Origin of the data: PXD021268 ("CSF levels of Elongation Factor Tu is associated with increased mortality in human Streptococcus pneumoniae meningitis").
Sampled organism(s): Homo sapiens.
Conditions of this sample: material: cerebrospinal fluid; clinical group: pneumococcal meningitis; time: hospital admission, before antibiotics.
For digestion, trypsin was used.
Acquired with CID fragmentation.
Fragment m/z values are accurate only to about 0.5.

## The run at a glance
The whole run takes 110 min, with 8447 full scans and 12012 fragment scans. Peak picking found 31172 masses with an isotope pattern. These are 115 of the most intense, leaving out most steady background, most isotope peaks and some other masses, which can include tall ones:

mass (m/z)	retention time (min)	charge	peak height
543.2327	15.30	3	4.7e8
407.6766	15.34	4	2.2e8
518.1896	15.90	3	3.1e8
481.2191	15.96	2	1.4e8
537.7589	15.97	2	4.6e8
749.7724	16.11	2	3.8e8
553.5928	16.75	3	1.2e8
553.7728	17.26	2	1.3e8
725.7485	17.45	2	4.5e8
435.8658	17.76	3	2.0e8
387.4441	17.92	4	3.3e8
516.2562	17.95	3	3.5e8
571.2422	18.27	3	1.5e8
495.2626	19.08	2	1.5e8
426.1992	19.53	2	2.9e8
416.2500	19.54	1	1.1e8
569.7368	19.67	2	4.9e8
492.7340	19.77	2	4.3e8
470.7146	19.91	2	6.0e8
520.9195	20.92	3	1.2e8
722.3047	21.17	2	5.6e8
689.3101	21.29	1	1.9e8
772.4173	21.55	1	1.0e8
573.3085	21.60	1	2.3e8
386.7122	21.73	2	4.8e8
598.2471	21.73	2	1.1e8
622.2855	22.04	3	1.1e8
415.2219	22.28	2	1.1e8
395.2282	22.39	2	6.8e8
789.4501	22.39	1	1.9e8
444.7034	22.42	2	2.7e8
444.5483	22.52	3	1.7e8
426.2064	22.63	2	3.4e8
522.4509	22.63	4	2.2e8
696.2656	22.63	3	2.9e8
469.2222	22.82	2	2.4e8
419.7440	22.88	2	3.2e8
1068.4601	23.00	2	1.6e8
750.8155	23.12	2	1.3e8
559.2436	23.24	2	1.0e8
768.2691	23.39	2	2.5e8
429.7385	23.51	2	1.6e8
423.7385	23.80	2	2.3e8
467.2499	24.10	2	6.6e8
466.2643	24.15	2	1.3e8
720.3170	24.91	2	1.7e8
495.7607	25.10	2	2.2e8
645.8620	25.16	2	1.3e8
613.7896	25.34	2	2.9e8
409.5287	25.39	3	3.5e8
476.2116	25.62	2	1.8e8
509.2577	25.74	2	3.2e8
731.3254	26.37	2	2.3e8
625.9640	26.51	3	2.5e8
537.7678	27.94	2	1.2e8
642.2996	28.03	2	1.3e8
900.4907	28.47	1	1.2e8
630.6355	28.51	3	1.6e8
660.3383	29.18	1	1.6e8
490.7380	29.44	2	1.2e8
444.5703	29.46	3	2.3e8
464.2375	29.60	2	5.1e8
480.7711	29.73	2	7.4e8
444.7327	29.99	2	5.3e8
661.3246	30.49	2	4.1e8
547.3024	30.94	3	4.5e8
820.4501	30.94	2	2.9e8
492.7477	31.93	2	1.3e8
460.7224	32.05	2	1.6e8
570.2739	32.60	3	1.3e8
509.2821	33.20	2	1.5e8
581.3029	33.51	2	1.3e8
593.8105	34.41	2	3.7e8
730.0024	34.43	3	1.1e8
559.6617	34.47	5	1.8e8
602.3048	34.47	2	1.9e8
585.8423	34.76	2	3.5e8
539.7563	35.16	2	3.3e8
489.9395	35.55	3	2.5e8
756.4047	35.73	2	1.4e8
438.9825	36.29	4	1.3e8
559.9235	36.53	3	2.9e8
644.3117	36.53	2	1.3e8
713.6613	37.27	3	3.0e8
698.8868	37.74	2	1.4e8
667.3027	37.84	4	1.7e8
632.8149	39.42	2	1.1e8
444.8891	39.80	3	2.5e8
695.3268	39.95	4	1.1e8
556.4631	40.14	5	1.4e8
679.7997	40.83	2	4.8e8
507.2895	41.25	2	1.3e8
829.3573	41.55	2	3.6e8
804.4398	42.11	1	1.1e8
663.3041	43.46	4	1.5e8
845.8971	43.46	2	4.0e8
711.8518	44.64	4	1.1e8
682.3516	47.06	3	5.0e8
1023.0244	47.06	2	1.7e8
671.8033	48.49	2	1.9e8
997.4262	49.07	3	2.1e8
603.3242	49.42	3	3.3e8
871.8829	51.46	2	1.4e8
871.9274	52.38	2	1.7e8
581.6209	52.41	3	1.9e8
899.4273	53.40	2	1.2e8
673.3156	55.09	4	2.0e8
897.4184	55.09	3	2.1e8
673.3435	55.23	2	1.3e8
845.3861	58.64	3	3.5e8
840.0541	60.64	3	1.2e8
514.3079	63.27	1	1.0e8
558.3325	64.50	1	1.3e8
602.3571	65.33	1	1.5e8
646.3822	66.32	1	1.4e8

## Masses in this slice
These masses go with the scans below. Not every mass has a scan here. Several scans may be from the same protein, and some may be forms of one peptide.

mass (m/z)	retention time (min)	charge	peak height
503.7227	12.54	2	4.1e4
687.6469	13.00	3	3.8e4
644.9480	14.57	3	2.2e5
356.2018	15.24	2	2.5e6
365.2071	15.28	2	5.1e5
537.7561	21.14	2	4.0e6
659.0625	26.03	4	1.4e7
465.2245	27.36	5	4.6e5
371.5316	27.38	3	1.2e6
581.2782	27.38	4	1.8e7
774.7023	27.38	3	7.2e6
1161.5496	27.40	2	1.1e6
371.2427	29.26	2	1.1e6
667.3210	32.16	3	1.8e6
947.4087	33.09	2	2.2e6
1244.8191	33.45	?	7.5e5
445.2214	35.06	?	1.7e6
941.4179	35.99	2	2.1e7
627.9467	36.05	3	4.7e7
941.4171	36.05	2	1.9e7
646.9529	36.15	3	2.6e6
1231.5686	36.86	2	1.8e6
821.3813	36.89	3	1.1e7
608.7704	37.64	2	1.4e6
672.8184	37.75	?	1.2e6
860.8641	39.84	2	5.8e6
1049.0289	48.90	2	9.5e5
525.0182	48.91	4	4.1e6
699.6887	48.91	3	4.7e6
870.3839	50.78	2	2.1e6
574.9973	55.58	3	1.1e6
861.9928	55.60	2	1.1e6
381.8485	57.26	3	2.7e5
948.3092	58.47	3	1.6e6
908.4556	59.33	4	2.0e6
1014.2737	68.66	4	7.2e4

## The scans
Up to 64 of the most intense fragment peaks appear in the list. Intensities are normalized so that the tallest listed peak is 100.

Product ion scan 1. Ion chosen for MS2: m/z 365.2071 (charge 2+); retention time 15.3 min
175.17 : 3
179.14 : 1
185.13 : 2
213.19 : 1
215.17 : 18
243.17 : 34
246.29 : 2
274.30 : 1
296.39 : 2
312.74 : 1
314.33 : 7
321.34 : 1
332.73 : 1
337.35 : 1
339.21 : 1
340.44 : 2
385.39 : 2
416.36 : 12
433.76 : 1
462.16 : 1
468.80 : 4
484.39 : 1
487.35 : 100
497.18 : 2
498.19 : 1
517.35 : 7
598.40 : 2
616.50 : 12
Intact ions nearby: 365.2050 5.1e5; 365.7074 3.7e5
Suggested sequence: IEAAVAR
Confidence: confident
Close rivals: none found
From: Lactotransferrin (LTF, P02788)
Fragment ions: y1 (175.17), y2 (246.29), y4 (416.36), y5 (487.35), y6 (616.50), b2 (243.17), b3 (314.33), b4 (385.39), y6-H2O (598.40), a2 (215.17)

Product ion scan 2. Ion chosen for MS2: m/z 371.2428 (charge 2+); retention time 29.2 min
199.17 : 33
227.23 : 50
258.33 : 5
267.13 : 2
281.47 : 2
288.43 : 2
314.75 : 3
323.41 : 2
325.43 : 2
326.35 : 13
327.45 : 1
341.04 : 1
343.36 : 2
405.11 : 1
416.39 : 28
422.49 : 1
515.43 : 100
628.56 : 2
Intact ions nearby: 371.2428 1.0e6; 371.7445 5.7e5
Suggested sequence: LLVGALR
Confidence: confident
Close rivals: none found
From: Monocyte differentiation antigen CD14 (CD14, P08571)
Fragment ions: y2 (288.43), y4 (416.39), y5 (515.43), y5(2+) (258.33), y6(2+) (314.75), b2 (227.23), b3 (326.35), a2 (199.17)

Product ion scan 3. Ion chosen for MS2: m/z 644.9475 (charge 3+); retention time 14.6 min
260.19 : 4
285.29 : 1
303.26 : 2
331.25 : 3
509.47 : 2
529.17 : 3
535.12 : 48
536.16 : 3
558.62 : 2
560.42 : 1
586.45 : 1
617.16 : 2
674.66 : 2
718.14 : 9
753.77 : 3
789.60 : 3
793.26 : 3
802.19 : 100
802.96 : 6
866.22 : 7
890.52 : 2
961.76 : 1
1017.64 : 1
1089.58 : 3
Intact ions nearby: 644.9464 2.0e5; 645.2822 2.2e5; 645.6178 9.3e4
Suggested sequence: SDGAPASDSKPGSSEAAPSSK
Confidence: confident
Close rivals: none found
From: Brain acid soluble protein 1 (BASP1, P80723)
Fragment ions: y6 (560.42), y11 (1017.64), y13(2+) (617.16), y14(2+) (674.66), y15(2+) (718.14), y16(2+) (753.77), y17(2+) (802.19), y17(3+) (535.12), y19(2+) (866.22), b3 (260.19), b4 (331.25), b7 (586.45)

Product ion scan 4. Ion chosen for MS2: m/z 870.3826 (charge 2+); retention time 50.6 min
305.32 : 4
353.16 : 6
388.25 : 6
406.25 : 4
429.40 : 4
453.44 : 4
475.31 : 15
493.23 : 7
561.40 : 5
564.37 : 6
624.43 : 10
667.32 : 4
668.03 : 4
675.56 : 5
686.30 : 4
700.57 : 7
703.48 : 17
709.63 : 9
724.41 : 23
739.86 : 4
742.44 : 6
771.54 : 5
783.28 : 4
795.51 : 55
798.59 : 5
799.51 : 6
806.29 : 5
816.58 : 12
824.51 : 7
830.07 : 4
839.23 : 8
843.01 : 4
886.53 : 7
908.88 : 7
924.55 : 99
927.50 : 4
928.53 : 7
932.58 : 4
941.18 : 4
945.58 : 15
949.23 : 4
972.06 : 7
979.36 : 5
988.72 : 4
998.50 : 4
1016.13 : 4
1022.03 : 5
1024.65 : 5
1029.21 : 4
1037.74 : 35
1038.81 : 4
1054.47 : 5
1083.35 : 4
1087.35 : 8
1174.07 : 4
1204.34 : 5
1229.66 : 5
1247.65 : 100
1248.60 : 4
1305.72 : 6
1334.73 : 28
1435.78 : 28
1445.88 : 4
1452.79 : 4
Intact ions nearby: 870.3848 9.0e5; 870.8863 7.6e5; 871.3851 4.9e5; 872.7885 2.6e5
Suggested sequence: (+57.02)-C(+57.02)STSPLLEAC(+57.02)EFLR
Confidence: likely
Close rivals: none found
From: Lactotransferrin (LTF, P02788), if the peptide is right
Fragment ions: y4 (564.37), y5 (724.41), y6 (795.51), y7 (924.55), y8 (1037.74), y10 (1247.65), y10(2+) (624.43), y11 (1334.73), y11(2+) (668.03), y12 (1435.78), b2 (305.32), b3 (406.25), b4 (493.23), b6 (703.48), b7 (816.58), b8 (945.58), b11 (1305.72), b12 (1452.79), y10-H2O (1229.66), y12-H2O(2+) (709.63), b3-H2O (388.25), b4-H2O (475.31), b7-H2O (798.59), b8-H2O (927.50), b9-H2O (998.50), y8+i (1038.81), y10+i (1248.60)

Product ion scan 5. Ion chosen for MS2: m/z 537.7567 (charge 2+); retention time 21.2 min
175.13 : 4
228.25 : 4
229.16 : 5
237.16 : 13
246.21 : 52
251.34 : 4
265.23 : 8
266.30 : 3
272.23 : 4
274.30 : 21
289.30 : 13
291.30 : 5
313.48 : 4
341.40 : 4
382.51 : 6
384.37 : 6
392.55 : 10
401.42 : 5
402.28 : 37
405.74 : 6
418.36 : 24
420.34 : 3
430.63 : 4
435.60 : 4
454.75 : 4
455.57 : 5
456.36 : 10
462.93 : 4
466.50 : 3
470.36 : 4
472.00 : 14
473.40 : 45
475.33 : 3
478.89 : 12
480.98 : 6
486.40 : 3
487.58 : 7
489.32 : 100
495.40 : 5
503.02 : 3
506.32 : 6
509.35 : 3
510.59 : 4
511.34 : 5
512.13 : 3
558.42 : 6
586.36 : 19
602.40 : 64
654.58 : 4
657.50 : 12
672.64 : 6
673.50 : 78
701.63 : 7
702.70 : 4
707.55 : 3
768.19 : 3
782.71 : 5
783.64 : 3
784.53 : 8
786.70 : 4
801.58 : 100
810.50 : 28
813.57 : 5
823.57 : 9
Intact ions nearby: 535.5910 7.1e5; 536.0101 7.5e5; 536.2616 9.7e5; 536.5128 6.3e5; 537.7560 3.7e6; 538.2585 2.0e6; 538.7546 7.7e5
Suggested sequence: C(+57.02)IQAIAENR
Confidence: confident
Close rivals: none found
From: Lactotransferrin (LTF, P02788)
Fragment ions: y2 (289.30), y3 (418.36), y4 (489.32), y5 (602.40), y6 (673.50), y7 (801.58), b2 (274.30), b3 (402.28), b4 (473.40), b5 (586.36), b6 (657.50), y2-NH3 (272.23), y7-NH3 (784.53), y7-H2O(2+) (392.55), b3-H2O (384.37), b4-NH3 (456.36), a2 (246.21), a5 (558.42)

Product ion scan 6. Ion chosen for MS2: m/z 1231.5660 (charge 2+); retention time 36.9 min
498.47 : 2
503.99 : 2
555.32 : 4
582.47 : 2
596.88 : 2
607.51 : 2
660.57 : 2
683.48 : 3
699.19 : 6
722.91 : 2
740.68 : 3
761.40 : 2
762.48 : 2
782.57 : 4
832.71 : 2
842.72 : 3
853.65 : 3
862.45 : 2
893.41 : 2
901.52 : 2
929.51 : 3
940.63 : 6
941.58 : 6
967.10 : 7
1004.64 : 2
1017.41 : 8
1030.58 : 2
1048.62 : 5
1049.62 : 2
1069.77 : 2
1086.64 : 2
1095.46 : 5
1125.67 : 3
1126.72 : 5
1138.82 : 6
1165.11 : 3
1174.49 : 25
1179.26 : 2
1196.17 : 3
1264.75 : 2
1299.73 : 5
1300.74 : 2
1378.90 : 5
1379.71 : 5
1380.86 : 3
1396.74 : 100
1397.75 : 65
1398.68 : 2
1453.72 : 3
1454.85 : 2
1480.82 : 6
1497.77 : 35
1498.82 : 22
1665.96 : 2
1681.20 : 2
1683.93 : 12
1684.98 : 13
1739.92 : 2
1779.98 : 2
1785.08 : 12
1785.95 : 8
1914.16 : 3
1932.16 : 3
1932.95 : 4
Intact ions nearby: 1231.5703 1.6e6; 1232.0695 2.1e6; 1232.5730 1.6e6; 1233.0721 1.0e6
Suggested sequence: DASGVTFTWTPSSGKSAVQGPPER
Confidence: confident
Close rivals: none found
From: Immunoglobulin heavy constant alpha 1 (IGHA1, P01876)
Fragment ions: y4 (498.47), y5 (555.32), y6 (683.48), y7 (782.57), y8 (853.65), y9 (940.63), y11 (1125.67), y13 (1299.73), y14 (1396.74), y14(2+) (699.19), y15 (1497.77), y16 (1683.93), y16(2+) (842.72), y17 (1785.08), y18 (1932.16), y19(2+) (1017.41), y22(2+) (1138.82), y23(2+) (1174.49), b18 (1779.98), y14-H2O (1378.90), y15-NH3 (1480.82), y18-H2O (1914.16), b8-H2O (761.40), b10-H2O (1048.62), b10-H2O+i (1049.62), y13+i (1300.74), y14+i (1397.75), y15+i (1498.82), y16+i (1684.98), y17+i (1785.95)

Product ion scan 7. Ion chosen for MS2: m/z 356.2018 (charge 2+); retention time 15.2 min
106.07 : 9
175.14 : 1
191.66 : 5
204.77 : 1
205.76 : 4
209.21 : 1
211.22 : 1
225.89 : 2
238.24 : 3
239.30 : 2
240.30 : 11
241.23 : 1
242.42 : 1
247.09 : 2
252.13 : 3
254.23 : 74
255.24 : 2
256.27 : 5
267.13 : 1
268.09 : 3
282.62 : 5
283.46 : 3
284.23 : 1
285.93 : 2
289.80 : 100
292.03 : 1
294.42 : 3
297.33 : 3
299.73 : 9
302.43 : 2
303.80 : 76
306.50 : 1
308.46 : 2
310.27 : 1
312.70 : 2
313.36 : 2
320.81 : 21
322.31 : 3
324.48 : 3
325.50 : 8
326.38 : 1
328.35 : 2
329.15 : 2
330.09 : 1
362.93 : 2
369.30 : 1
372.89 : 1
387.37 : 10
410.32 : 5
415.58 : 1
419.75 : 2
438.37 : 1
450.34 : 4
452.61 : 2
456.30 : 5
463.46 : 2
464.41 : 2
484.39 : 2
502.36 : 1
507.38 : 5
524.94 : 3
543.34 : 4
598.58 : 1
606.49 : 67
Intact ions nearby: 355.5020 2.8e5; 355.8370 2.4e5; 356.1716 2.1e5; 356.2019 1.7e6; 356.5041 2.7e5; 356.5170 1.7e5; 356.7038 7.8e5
Suggested sequence: VRGPPVS
Confidence: confident
Close rivals: none found
From: Lactotransferrin (LTF, P02788)
Fragment ions: y1 (106.07), y5 (456.30), b2 (256.27), b4 (410.32), b5 (507.38), b5(2+) (254.23), b6 (606.49), b6(2+) (303.80), b2-H2O (238.24)

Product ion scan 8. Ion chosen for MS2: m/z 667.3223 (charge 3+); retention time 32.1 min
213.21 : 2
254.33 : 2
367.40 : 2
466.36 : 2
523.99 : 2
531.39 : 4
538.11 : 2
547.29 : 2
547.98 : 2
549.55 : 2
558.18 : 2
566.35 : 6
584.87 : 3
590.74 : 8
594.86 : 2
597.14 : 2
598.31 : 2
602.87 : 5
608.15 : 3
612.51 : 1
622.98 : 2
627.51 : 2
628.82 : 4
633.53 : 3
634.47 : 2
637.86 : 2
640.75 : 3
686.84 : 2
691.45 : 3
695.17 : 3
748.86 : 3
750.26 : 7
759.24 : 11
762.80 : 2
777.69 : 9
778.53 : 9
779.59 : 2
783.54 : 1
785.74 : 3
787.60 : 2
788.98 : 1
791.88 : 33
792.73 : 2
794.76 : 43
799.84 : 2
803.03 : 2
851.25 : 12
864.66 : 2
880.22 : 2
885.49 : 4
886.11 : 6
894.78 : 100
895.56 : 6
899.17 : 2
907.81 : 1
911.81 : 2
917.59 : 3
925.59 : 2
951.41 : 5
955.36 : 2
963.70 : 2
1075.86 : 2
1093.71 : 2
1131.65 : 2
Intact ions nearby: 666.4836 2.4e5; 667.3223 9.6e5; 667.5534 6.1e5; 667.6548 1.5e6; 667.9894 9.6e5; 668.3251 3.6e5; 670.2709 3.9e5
Suggested sequence: VLSIAQAHSPAFSC(+57.02)EQVR
Confidence: confident
Close rivals: none found
From: Monocyte differentiation antigen CD14 (CD14, P08571)
Fragment ions: y4 (531.39), y5 (691.45), y9(2+) (547.29), y12(2+) (695.17), y13(2+) (759.24), y14(2+) (794.76), y15(2+) (851.25), y16(2+) (894.78), y17(2+) (951.41), b11 (1075.86)

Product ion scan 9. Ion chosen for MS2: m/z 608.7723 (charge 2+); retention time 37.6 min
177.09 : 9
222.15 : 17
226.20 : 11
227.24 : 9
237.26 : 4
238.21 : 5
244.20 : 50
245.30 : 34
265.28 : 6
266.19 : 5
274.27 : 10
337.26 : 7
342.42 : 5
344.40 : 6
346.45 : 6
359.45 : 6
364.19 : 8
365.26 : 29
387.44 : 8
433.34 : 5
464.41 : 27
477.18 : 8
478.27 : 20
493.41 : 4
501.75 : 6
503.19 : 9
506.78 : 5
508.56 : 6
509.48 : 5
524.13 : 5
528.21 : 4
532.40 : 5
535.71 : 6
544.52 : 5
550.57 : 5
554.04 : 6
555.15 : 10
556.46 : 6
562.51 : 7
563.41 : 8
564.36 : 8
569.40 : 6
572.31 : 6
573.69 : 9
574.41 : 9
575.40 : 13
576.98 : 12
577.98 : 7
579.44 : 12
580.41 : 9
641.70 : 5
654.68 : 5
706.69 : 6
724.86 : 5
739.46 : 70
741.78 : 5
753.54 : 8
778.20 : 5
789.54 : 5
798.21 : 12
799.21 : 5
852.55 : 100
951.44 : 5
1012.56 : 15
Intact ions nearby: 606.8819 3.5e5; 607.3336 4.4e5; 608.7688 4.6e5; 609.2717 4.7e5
Suggested sequence: (+57.02)-FC(+57.02)LFQSETK
Confidence: probable
Close rivals: none found
From: Lactotransferrin (LTF, P02788)
Fragment ions: y4 (464.41), y6 (739.46), y7 (852.55), y8 (1012.56), y8(2+) (506.78), b2 (365.26), b3 (478.27), b5 (753.54), y5-H2O (574.41), y5-NH3 (575.40), b7-H2O (951.44), a1 (177.09), a2 (337.26)

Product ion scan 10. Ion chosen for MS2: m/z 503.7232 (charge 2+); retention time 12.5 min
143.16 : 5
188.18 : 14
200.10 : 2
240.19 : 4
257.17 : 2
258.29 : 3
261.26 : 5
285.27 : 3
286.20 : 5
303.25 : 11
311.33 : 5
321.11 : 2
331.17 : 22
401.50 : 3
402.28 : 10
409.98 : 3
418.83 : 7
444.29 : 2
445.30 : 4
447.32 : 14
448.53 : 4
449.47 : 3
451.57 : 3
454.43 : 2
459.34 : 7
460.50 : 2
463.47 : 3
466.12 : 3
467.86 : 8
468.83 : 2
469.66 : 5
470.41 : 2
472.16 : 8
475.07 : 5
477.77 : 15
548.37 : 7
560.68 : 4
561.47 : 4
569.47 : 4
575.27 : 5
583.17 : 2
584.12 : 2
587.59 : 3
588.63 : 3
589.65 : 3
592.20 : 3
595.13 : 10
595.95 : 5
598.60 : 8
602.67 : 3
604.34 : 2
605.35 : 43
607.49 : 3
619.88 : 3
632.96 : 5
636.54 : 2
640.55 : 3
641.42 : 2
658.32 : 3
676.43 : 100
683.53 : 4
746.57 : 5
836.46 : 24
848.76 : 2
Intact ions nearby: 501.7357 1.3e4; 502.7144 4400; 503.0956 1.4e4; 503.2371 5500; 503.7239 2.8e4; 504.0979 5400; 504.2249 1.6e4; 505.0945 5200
Suggested sequence: (+57.02)-LC(+57.02)AGTGENK
Confidence: probable
Close rivals: none found
From: Lactotransferrin (LTF, P02788)
Fragment ions: y2 (261.26), y4 (447.32), y5 (548.37), y6 (605.35), y7 (676.43), y8 (836.46), b2 (331.17), b3 (402.28), b4 (459.34), a1 (143.16), a2 (303.25), b4+i (460.50)

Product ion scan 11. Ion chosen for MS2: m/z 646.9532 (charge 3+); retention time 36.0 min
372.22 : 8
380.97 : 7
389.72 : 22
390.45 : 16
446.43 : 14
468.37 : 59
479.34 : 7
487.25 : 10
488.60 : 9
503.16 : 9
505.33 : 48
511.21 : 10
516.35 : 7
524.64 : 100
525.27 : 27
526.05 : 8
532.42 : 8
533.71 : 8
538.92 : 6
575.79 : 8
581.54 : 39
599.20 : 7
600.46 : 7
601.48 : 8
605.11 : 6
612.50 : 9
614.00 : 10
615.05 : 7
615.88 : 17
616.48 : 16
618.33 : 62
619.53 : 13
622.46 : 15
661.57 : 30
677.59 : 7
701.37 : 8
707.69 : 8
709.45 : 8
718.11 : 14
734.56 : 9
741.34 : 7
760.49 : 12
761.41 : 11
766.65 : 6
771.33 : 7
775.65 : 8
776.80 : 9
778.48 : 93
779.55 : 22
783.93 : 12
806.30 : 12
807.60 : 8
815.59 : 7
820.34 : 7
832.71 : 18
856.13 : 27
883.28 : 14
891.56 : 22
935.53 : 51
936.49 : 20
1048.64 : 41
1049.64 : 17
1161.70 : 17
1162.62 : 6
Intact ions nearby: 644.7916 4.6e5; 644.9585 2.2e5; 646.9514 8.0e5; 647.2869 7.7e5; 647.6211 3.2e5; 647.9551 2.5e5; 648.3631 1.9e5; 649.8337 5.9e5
Suggested sequence: (+57.02)-ADRDQYELLC(+57.02)LDNTR
Confidence: unlikely
Close rivals: ADRDQYE(+57.02)LLC(+57.02)LDNTR (unlikely); AD(+57.02)RDQYELLC(+57.02)LDNTR (unlikely); ADRD(+57.02)QYELLC(+57.02)LDNTR (unlikely)
The fragments leave the site open.
From: Serotransferrin (TF, P02787), if the peptide is right
Fragment ions (first sequence): y3 (390.45), y4 (505.33), y5 (618.33), y6 (778.48), y7 (891.56), y7(2+) (446.43), y8(2+) (503.16), b7 (935.53), b7(2+) (468.37), b8 (1048.64), b8(2+) (524.64), b9 (1161.70), b9(2+) (581.54), b10(2+) (661.57), b11(2+) (718.11), b12(2+) (775.65), b13(2+) (832.71), b14(2+) (883.28), y5-H2O (600.46), y5-NH3 (601.48), y6-H2O (760.49), b12-H2O(2+) (766.65), y4-H2O or a4 (487.25), y6+i (779.55), b7+i (936.49), b8+i (1049.64), b9+i (1162.62)

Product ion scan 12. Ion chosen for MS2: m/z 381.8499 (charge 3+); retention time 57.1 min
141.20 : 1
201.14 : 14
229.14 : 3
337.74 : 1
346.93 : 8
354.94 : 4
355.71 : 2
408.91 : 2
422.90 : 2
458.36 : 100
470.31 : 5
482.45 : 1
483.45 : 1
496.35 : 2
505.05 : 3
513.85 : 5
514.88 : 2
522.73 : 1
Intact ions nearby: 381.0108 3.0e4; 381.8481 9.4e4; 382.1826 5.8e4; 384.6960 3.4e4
Suggested sequence: not identified

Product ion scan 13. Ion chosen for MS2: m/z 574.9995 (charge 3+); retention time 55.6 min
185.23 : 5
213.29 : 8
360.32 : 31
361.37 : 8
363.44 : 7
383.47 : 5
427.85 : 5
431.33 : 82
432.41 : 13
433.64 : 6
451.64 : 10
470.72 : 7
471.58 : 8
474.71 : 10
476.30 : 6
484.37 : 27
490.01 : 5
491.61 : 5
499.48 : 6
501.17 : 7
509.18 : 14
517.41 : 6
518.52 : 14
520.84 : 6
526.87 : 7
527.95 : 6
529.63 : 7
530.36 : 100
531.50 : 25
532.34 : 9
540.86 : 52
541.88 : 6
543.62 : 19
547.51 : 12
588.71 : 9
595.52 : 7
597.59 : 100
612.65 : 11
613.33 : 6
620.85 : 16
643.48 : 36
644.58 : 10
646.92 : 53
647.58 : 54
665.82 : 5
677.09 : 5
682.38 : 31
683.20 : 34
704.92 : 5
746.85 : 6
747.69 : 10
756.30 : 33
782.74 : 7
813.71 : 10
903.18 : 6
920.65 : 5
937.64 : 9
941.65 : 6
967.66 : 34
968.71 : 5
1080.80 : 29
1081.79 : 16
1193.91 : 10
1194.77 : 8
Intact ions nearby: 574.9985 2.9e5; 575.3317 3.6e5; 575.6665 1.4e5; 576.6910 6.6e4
Suggested sequence: VLSALQAVQGLLVAQGR
Confidence: confident
Close rivals: none found
From: Angiotensinogen (AGT, P01019)
Fragment ions: y3 (360.32), y4 (431.33), y5 (530.36), y6 (643.48), y8 (813.71), y9 (941.65), y9(2+) (471.58), y10(2+) (520.84), y12(2+) (620.85), y13(2+) (677.09), y15(2+) (756.30), b2 (213.29), b5 (484.37), b10 (967.66), b11 (1080.80), b11(2+) (540.86), b12 (1193.91), b12(2+) (597.59), b13(2+) (646.92), b14(2+) (682.38), b6-NH3 (595.52), b12-H2O(2+) (588.71), a2 (185.23), y3+i (361.37), y4+i (432.41), y5+i (531.50), y6+i (644.58), b10+i (968.71), b11+i (1081.79), b12+i (1194.77)

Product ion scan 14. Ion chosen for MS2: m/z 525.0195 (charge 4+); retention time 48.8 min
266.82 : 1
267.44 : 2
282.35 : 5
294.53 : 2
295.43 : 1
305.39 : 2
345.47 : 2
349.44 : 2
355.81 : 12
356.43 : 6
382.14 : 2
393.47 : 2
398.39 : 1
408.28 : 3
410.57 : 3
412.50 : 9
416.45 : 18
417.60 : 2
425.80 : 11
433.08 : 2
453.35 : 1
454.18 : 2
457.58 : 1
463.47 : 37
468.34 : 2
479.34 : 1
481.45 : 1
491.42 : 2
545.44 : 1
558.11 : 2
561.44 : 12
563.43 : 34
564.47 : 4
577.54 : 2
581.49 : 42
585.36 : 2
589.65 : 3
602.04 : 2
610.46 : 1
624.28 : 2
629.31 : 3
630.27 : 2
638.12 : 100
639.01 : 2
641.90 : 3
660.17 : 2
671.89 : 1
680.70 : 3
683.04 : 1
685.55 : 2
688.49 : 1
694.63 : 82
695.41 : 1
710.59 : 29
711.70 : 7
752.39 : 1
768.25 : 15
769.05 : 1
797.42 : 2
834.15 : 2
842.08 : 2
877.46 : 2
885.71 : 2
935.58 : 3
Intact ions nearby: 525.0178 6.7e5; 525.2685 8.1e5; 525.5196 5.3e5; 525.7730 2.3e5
Suggested sequence: ANFTSVVDTPEIIHAQQVK
Confidence: probable
Close rivals: none found
From: Nebulin (NEB, P20929)
Fragment ions: y6 (710.59), y6(2+) (355.81), y7(2+) (412.50), b9 (935.58), b9(2+) (468.34), b11(2+) (581.49), b13(2+) (694.63), b12(2+) or y17(3+) (638.12), y6+i (711.70)

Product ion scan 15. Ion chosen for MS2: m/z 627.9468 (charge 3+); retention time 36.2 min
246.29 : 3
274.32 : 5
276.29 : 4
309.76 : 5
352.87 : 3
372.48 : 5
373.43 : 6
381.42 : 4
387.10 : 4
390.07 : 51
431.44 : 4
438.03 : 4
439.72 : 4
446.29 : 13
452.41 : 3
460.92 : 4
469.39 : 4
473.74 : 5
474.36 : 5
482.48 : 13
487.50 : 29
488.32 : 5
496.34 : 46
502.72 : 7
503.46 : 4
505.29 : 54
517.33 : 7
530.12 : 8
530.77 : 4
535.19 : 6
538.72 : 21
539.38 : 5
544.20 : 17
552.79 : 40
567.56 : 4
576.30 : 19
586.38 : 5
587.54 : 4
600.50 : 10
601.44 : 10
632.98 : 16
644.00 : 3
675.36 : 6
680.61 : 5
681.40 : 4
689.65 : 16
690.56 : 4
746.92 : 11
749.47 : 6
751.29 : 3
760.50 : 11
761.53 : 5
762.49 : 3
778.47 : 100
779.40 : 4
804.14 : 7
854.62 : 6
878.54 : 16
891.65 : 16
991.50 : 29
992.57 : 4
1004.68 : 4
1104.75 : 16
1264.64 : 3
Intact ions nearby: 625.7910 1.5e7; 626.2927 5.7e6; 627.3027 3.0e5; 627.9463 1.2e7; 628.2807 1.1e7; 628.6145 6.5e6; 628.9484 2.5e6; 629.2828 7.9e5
Suggested sequence: ADRDQYELLC(+57.02)LDNTR
Confidence: confident
Close rivals: none found
From: Serotransferrin (TF, P02787)
Fragment ions: y2 (276.29), y4 (505.29), y6 (778.47), y7 (891.65), y7(2+) (446.29), y8 (1004.68), y9(2+) (567.56), b5 (586.38), b6 (749.47), b7 (878.54), b7(2+) (439.72), b8 (991.50), b8(2+) (496.34), b9 (1104.75), b9(2+) (552.79), b10 (1264.64), b10(2+) (632.98), b11(2+) (689.65), b12(2+) (746.92), b13(2+) (804.14), b14(2+) (854.62), y5-H2O (600.50), y6-H2O (760.50), y3 or y6(2+) (390.07), b8-H2O(2+) or y4-H2O (487.50), y6-H2O+i (761.53), y6+i (779.40), b8+i (992.57)

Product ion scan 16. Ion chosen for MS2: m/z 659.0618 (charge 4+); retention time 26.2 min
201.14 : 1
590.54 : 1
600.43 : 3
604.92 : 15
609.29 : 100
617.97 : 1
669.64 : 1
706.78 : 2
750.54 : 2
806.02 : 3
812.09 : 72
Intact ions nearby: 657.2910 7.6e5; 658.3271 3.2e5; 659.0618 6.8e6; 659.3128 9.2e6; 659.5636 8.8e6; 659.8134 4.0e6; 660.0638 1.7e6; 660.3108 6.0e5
Suggested sequence: QM(+15.99)LPPVEGVHLLSSGGQQSFFDSR selected as M+1
Confidence: unlikely
Close rivals: none found
From: T-box transcription factor TBX18 (TBX18, O95935), if the peptide is right
Fragment ions: b11(2+) (609.29), b11-H2O(2+) (600.43)

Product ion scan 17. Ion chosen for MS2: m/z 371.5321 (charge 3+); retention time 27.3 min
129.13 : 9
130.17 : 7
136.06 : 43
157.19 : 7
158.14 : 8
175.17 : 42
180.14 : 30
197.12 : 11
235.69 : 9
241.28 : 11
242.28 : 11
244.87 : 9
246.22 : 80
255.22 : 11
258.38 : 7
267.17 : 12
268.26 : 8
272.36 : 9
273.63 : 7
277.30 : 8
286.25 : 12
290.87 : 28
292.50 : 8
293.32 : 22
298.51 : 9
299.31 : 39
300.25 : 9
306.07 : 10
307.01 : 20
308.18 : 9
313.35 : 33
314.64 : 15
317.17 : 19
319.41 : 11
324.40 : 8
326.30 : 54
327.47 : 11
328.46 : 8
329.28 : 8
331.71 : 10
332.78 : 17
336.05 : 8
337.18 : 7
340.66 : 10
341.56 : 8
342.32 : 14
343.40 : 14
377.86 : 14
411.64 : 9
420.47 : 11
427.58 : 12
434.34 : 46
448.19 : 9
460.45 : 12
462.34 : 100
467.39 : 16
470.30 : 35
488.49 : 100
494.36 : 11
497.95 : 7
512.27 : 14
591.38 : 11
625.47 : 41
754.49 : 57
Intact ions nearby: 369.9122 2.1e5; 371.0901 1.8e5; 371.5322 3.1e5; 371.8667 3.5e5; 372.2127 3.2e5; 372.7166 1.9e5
Suggested sequence: GKYLYEIAR
Confidence: confident
Close rivals: none found
From: Albumin (ALB, P02769, Bos taurus), a common contaminant
Fragment ions: y1 (175.17), y2 (246.22), y4 (488.49), y4(2+) (244.87), y5(2+) (326.30), b4 (462.34), b5 (625.47), b5(2+) (313.35), b6 (754.49), b6(2+) (377.86), b7(2+) (434.34), y1-H2O (157.19), y3-NH3 (342.32), y1-NH3 or a2 (158.14), imm(Y) (136.06)

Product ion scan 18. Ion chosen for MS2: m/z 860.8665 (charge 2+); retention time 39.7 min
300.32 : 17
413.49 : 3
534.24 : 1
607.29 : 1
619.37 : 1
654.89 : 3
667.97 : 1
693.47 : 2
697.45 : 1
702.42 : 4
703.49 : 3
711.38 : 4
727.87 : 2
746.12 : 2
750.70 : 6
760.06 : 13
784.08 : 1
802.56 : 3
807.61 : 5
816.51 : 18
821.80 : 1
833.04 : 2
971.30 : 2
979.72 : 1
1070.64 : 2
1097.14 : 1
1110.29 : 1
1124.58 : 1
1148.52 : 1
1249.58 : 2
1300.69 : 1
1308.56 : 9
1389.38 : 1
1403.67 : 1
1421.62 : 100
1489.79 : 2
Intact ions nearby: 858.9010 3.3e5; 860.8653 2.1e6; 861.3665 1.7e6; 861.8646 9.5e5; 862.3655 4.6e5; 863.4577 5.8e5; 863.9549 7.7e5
Suggested sequence: GDTFSC(+57.02)M(+15.99)VGHEALPLA
Confidence: confident
Close rivals: none found
From: Immunoglobulin heavy constant alpha 1 (IGHA1, P01876)
Fragment ions: y3 (300.32), y4 (413.49), y7 (750.70), y8 (807.61), b12 (1308.56), b12(2+) (654.89), b13 (1421.62), b13(2+) (711.38), b14(2+) (760.06), b15(2+) (816.51), b13-H2O(2+) (702.42)

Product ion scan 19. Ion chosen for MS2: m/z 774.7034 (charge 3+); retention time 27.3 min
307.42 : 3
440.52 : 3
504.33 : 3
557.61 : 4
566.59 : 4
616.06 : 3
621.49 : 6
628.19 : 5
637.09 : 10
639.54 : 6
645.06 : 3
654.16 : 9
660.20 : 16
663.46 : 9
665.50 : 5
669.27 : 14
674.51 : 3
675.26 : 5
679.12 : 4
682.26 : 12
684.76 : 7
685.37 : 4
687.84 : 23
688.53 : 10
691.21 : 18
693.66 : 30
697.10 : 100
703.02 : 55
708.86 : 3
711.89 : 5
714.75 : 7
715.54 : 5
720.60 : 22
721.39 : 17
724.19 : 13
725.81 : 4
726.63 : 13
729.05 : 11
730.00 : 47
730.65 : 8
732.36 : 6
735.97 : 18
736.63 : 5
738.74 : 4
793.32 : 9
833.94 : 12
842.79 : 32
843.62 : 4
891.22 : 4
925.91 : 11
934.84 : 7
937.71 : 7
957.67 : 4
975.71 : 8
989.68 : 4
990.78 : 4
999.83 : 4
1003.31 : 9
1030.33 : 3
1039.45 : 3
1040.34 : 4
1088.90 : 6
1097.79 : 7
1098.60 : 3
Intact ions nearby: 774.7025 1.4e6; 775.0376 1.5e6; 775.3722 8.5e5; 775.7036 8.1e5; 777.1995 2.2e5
Suggested sequence: KPVDEYKDC(+57.02)HLAQVPSHTVV
Confidence: confident
Close rivals: none found
From: Serotransferrin (TF, P02787)
Fragment ions: y6 (639.54), y12(2+) (674.51), y19(2+) (1097.79), b10(2+) (637.09), b11(2+) (693.66), b12(2+) (729.05), b13(2+) (793.32), b14(2+) (842.79), b17(2+) (1003.31), b17(3+) (669.27), b18(3+) (703.02), b19(3+) (735.97), b16-NH3(2+) or b16-H2O(2+) (925.91)

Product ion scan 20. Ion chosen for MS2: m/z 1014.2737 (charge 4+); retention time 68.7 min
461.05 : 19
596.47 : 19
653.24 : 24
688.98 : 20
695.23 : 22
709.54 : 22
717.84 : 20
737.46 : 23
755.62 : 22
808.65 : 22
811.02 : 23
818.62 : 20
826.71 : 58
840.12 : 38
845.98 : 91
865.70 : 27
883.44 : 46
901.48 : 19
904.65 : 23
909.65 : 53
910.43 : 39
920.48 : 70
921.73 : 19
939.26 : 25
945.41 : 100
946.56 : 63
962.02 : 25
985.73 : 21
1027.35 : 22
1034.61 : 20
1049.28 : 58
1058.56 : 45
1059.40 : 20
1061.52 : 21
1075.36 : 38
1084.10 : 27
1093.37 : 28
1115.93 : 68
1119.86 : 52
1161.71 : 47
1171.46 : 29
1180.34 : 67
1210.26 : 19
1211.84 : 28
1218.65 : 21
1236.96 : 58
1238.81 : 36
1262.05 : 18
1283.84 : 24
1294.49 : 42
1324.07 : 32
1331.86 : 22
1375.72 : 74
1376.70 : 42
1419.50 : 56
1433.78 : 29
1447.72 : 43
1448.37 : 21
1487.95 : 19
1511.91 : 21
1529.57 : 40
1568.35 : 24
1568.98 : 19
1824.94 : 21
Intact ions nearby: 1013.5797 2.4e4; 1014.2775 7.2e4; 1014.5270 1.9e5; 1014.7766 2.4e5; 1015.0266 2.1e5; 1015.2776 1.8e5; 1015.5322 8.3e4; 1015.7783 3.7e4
Suggested sequence: HLTMPQLVLQGSYDLQDLLAQAELPAILHTELNLQK
Confidence: probable
Close rivals: none found
From: Angiotensinogen (AGT, P01019)
Fragment ions: y12(2+) (688.98), y16(2+) (909.65), y19(2+) (1058.56), y20(2+) (1115.93), y24(2+) (1375.72), y26(2+) (1447.72), b8 (920.48), b8(2+) (461.05), b10 (1161.71), b12(2+) (653.24), b16 (1824.94), b18(2+) (1027.35), b11 or b22(2+) (1218.65)

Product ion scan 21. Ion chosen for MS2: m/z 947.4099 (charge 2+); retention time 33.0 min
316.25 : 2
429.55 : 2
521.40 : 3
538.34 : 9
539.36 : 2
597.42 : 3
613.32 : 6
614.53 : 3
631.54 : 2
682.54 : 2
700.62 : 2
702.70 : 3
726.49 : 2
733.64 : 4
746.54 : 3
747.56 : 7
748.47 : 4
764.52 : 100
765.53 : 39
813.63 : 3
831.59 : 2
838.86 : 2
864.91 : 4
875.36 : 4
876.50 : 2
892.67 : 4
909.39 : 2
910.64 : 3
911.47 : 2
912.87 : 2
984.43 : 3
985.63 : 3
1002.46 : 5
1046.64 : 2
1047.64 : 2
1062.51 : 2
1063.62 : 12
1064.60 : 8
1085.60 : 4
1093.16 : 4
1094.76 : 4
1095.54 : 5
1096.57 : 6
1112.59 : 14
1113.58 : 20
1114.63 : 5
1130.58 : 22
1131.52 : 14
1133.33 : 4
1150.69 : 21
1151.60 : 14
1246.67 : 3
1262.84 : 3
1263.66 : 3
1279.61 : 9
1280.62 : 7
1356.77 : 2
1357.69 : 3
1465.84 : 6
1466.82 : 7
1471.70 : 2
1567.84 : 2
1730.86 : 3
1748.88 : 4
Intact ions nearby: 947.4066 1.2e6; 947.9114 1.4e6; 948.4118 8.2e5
Suggested sequence: ISVEWESNGQPENNYK
Confidence: probable
Close rivals: none found
From: Immunoglobulin heavy constant gamma 2 (IGHG2, P01859)
Fragment ions: y4 (538.34), y6 (764.52), y7 (892.67), y9 (1063.62), y10 (1150.69), y11 (1279.61), y12 (1465.84), y12(2+) (733.64), b4 (429.55), b7 (831.59), b9 (1002.46), b10 (1130.58), b12 (1356.77), y4-NH3 (521.40), y6-H2O (746.54), y6-NH3 (747.56), y9-NH3 (1046.64), b5-H2O (597.42), b6-H2O (726.49), b7-H2O (813.63), b9-H2O (984.43), b10-H2O (1112.59), b10-NH3 (1113.58), b14-NH3 (1567.84), b15-NH3 (1730.86), y4+i (539.36), y6-NH3+i (748.47), y6+i (765.53), y9+i (1064.60), b10-NH3+i (1114.63), b10+i (1131.52), y10+i (1151.60), y11+i (1280.62)

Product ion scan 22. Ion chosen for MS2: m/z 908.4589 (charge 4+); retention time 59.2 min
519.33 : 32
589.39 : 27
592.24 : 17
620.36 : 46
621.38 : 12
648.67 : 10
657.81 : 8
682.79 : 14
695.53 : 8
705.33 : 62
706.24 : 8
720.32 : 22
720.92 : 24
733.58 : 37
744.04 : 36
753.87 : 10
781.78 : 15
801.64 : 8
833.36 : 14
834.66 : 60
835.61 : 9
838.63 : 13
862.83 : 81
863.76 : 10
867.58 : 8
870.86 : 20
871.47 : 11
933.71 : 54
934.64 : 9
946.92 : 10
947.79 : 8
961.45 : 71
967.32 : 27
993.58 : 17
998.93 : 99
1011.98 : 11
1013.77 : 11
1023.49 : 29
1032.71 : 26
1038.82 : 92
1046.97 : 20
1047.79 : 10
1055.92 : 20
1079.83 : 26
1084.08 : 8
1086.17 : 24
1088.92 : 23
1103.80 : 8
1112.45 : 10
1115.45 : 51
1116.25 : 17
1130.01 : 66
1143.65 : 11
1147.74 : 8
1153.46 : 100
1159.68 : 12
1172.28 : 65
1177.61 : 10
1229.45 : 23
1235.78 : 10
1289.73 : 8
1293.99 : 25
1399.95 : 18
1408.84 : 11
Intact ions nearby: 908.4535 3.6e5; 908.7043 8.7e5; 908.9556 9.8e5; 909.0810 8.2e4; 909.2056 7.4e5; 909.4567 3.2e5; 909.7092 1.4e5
Suggested sequence: (+57.02)-SGNTFRPEVHLLPPPSEELALNELVTLTC(+57.02)LAR
Confidence: likely
Close rivals: SGNTFRPEVH(+57.02)LLPPPSEELALNELVTLTC(+57.02)LAR (unlikely)
The fragments leave the site open.
From: Immunoglobulin heavy constant alpha 1 (IGHA1, P01876) (or a close relative), if the peptide is right
Fragment ions (first sequence): y4 (519.33), y5 (620.36), y6 (733.58), y7 (834.66), y8 (933.71), y9 (1046.97), y11 (1289.73), y20(2+) (1112.45), y23(2+) (1293.99), b10(2+) (592.24), b11(2+) (648.67), b12 (1408.84), b12(2+) (705.33), b13(2+) (753.87), b18(3+) (682.79), b19(2+) (1079.83), b20(2+) (1115.45), b20(3+) (744.04), b21(3+) (781.78), b23(3+) (862.83), b6 or b19(3+) (720.32), b18(2+) or y27(3+) (1023.49), y5+i (621.38), y7+i (835.61), y8+i (934.64), y9+i (1047.79)

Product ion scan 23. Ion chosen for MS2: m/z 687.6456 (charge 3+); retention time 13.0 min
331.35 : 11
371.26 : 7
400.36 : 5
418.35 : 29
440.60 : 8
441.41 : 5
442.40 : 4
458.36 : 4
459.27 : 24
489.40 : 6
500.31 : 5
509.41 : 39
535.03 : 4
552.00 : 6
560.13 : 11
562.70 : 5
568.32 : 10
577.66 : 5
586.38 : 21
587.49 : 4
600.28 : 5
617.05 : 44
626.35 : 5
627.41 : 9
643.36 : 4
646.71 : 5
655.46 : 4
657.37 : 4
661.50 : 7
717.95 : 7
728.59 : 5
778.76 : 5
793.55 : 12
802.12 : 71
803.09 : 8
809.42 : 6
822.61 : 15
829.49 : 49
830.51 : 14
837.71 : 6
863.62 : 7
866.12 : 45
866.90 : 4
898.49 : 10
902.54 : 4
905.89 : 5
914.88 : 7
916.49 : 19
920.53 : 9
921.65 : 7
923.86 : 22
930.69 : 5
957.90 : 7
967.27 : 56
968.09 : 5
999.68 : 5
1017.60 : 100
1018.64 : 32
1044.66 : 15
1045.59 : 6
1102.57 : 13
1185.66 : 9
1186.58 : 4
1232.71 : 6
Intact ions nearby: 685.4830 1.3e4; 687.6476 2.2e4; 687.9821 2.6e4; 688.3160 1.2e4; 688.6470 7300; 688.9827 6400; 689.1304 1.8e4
Relative to scan 3, this peptide measures about 128.09 Da heavier. Recurring here: scan 3's y11, y13(2+), y15(2+), y17(2+) and y19(2+). Moved by the same mass: scan 3's b4 to 459.27 (b5 here).
Suggested sequence: KSDGAPASDSKPGSSEAAPSSK
Confidence: confident
Close rivals: none found
From: Brain acid soluble protein 1 (BASP1, P80723)
Fragment ions: y4 (418.35), y5 (489.40), y9 (863.62), y10 (920.53), y11 (1017.60), y11(2+) (509.41), y13 (1232.71), y13(2+) (617.05), y15(2+) (717.95), y17(2+) (802.12), y18(2+) (837.71), y19(2+) (866.12), y20(2+) (923.86), y21(2+) (967.27), b3 (331.35), b5 (459.27), b7 (627.41), b9 (829.49), b10 (916.49), b11 (1044.66), b14(2+) (643.36), b18(2+) (822.61), y10-H2O (902.54), b4-NH3 (371.26), b10-H2O (898.49), b9+i (830.51), y11+i (1018.64), b11+i (1045.59)

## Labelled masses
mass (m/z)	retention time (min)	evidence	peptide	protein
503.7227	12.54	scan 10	(+57.02)-LC(+57.02)AGTGENK	LTF
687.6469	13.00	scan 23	KSDGAPASDSKPGSSEAAPSSK	BASP1
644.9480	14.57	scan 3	SDGAPASDSKPGSSEAAPSSK	BASP1
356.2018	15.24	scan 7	VRGPPVS	LTF
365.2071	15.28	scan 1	IEAAVAR	LTF
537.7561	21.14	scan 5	C(+57.02)IQAIAENR	LTF
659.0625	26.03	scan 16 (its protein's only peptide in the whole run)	QM(+15.99)LPPVEGVHLLSSGGQQSFFDSR selected as M+1 (only a guess)	TBX18, if the peptide is right (rests on one peptide)
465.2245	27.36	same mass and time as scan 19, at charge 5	KPVDEYKDC(+57.02)HLAQVPSHTVV	TF
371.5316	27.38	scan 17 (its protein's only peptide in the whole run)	GKYLYEIAR	ALB of Bos taurus, a contaminant (rests on one peptide)
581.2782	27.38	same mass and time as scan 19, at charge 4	KPVDEYKDC(+57.02)HLAQVPSHTVV	TF
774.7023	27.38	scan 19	KPVDEYKDC(+57.02)HLAQVPSHTVV	TF
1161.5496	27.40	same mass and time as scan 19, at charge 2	KPVDEYKDC(+57.02)HLAQVPSHTVV	TF
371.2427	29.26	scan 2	LLVGALR	CD14
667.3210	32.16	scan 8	VLSIAQAHSPAFSC(+57.02)EQVR	CD14
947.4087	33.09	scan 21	ISVEWESNGQPENNYK	IGHG2
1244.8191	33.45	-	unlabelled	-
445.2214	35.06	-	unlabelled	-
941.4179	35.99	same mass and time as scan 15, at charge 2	ADRDQYELLC(+57.02)LDNTR	TF
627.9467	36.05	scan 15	ADRDQYELLC(+57.02)LDNTR	TF
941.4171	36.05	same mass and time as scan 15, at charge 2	ADRDQYELLC(+57.02)LDNTR	TF
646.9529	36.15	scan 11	(+57.02)-ADRDQYELLC(+57.02)LDNTR (only a guess)	TF, if the peptide is right
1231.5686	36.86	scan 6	DASGVTFTWTPSSGKSAVQGPPER	IGHA1
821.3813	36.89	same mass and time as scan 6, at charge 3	DASGVTFTWTPSSGKSAVQGPPER	IGHA1
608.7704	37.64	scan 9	(+57.02)-FC(+57.02)LFQSETK	LTF
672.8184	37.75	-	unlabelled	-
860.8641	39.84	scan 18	GDTFSC(+57.02)M(+15.99)VGHEALPLA	IGHA1
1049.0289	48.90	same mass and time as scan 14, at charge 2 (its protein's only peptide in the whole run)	ANFTSVVDTPEIIHAQQVK	NEB (rests on one peptide)
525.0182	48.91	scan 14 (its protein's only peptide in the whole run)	ANFTSVVDTPEIIHAQQVK	NEB (rests on one peptide)
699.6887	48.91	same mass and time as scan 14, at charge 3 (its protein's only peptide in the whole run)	ANFTSVVDTPEIIHAQQVK	NEB (rests on one peptide)
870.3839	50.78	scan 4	(+57.02)-C(+57.02)STSPLLEAC(+57.02)EFLR (uncertain)	LTF, if the peptide is right
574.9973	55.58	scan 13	VLSALQAVQGLLVAQGR	AGT
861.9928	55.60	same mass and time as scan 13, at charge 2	VLSALQAVQGLLVAQGR	AGT
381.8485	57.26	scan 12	unlabelled	-
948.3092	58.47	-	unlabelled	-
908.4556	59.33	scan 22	(+57.02)-SGNTFRPEVHLLPPPSEELALNELVTLTC(+57.02)LAR (uncertain)	IGHA1 (or a close relative), if the peptide is right
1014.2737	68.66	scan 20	HLTMPQLVLQGSYDLQDLLAQAELPAILHTELNLQK	AGT

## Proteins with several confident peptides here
- Scans 1, 5, 7, 9 and 10: 5 peptides of Lactotransferrin (LTF, P02788). These scans cover residues 48-54, 64-72, 164-170, 191-199 and 650-658 of its 710 residues. Scan 4 may belong here too.
- Scans 2 and 8: 2 peptides of Monocyte differentiation antigen CD14 (CD14, P08571). These scans cover residues 105-111 and 174-191 of its 375 residues.
- Scans 3 and 23: 2 peptides of Brain acid soluble protein 1 (BASP1, P80723). These scans cover residues 163-184 of its 227 residues.
- Scans 6 and 18: 2 peptides of Immunoglobulin heavy constant alpha 1 (IGHA1, P01876). These scans cover residues 154-177 and 308-323 of its 398 residues. Scan 22 may belong here too.
- Scans 13 and 20: 2 peptides of Angiotensinogen (AGT, P01019). These scans cover residues 171-187 and 369-404 of its 476 residues.
- Scans 15 and 19: 2 peptides of Serotransferrin (TF, P02787). These scans cover residues 237-271 of its 698 residues. Scan 11 may belong here too.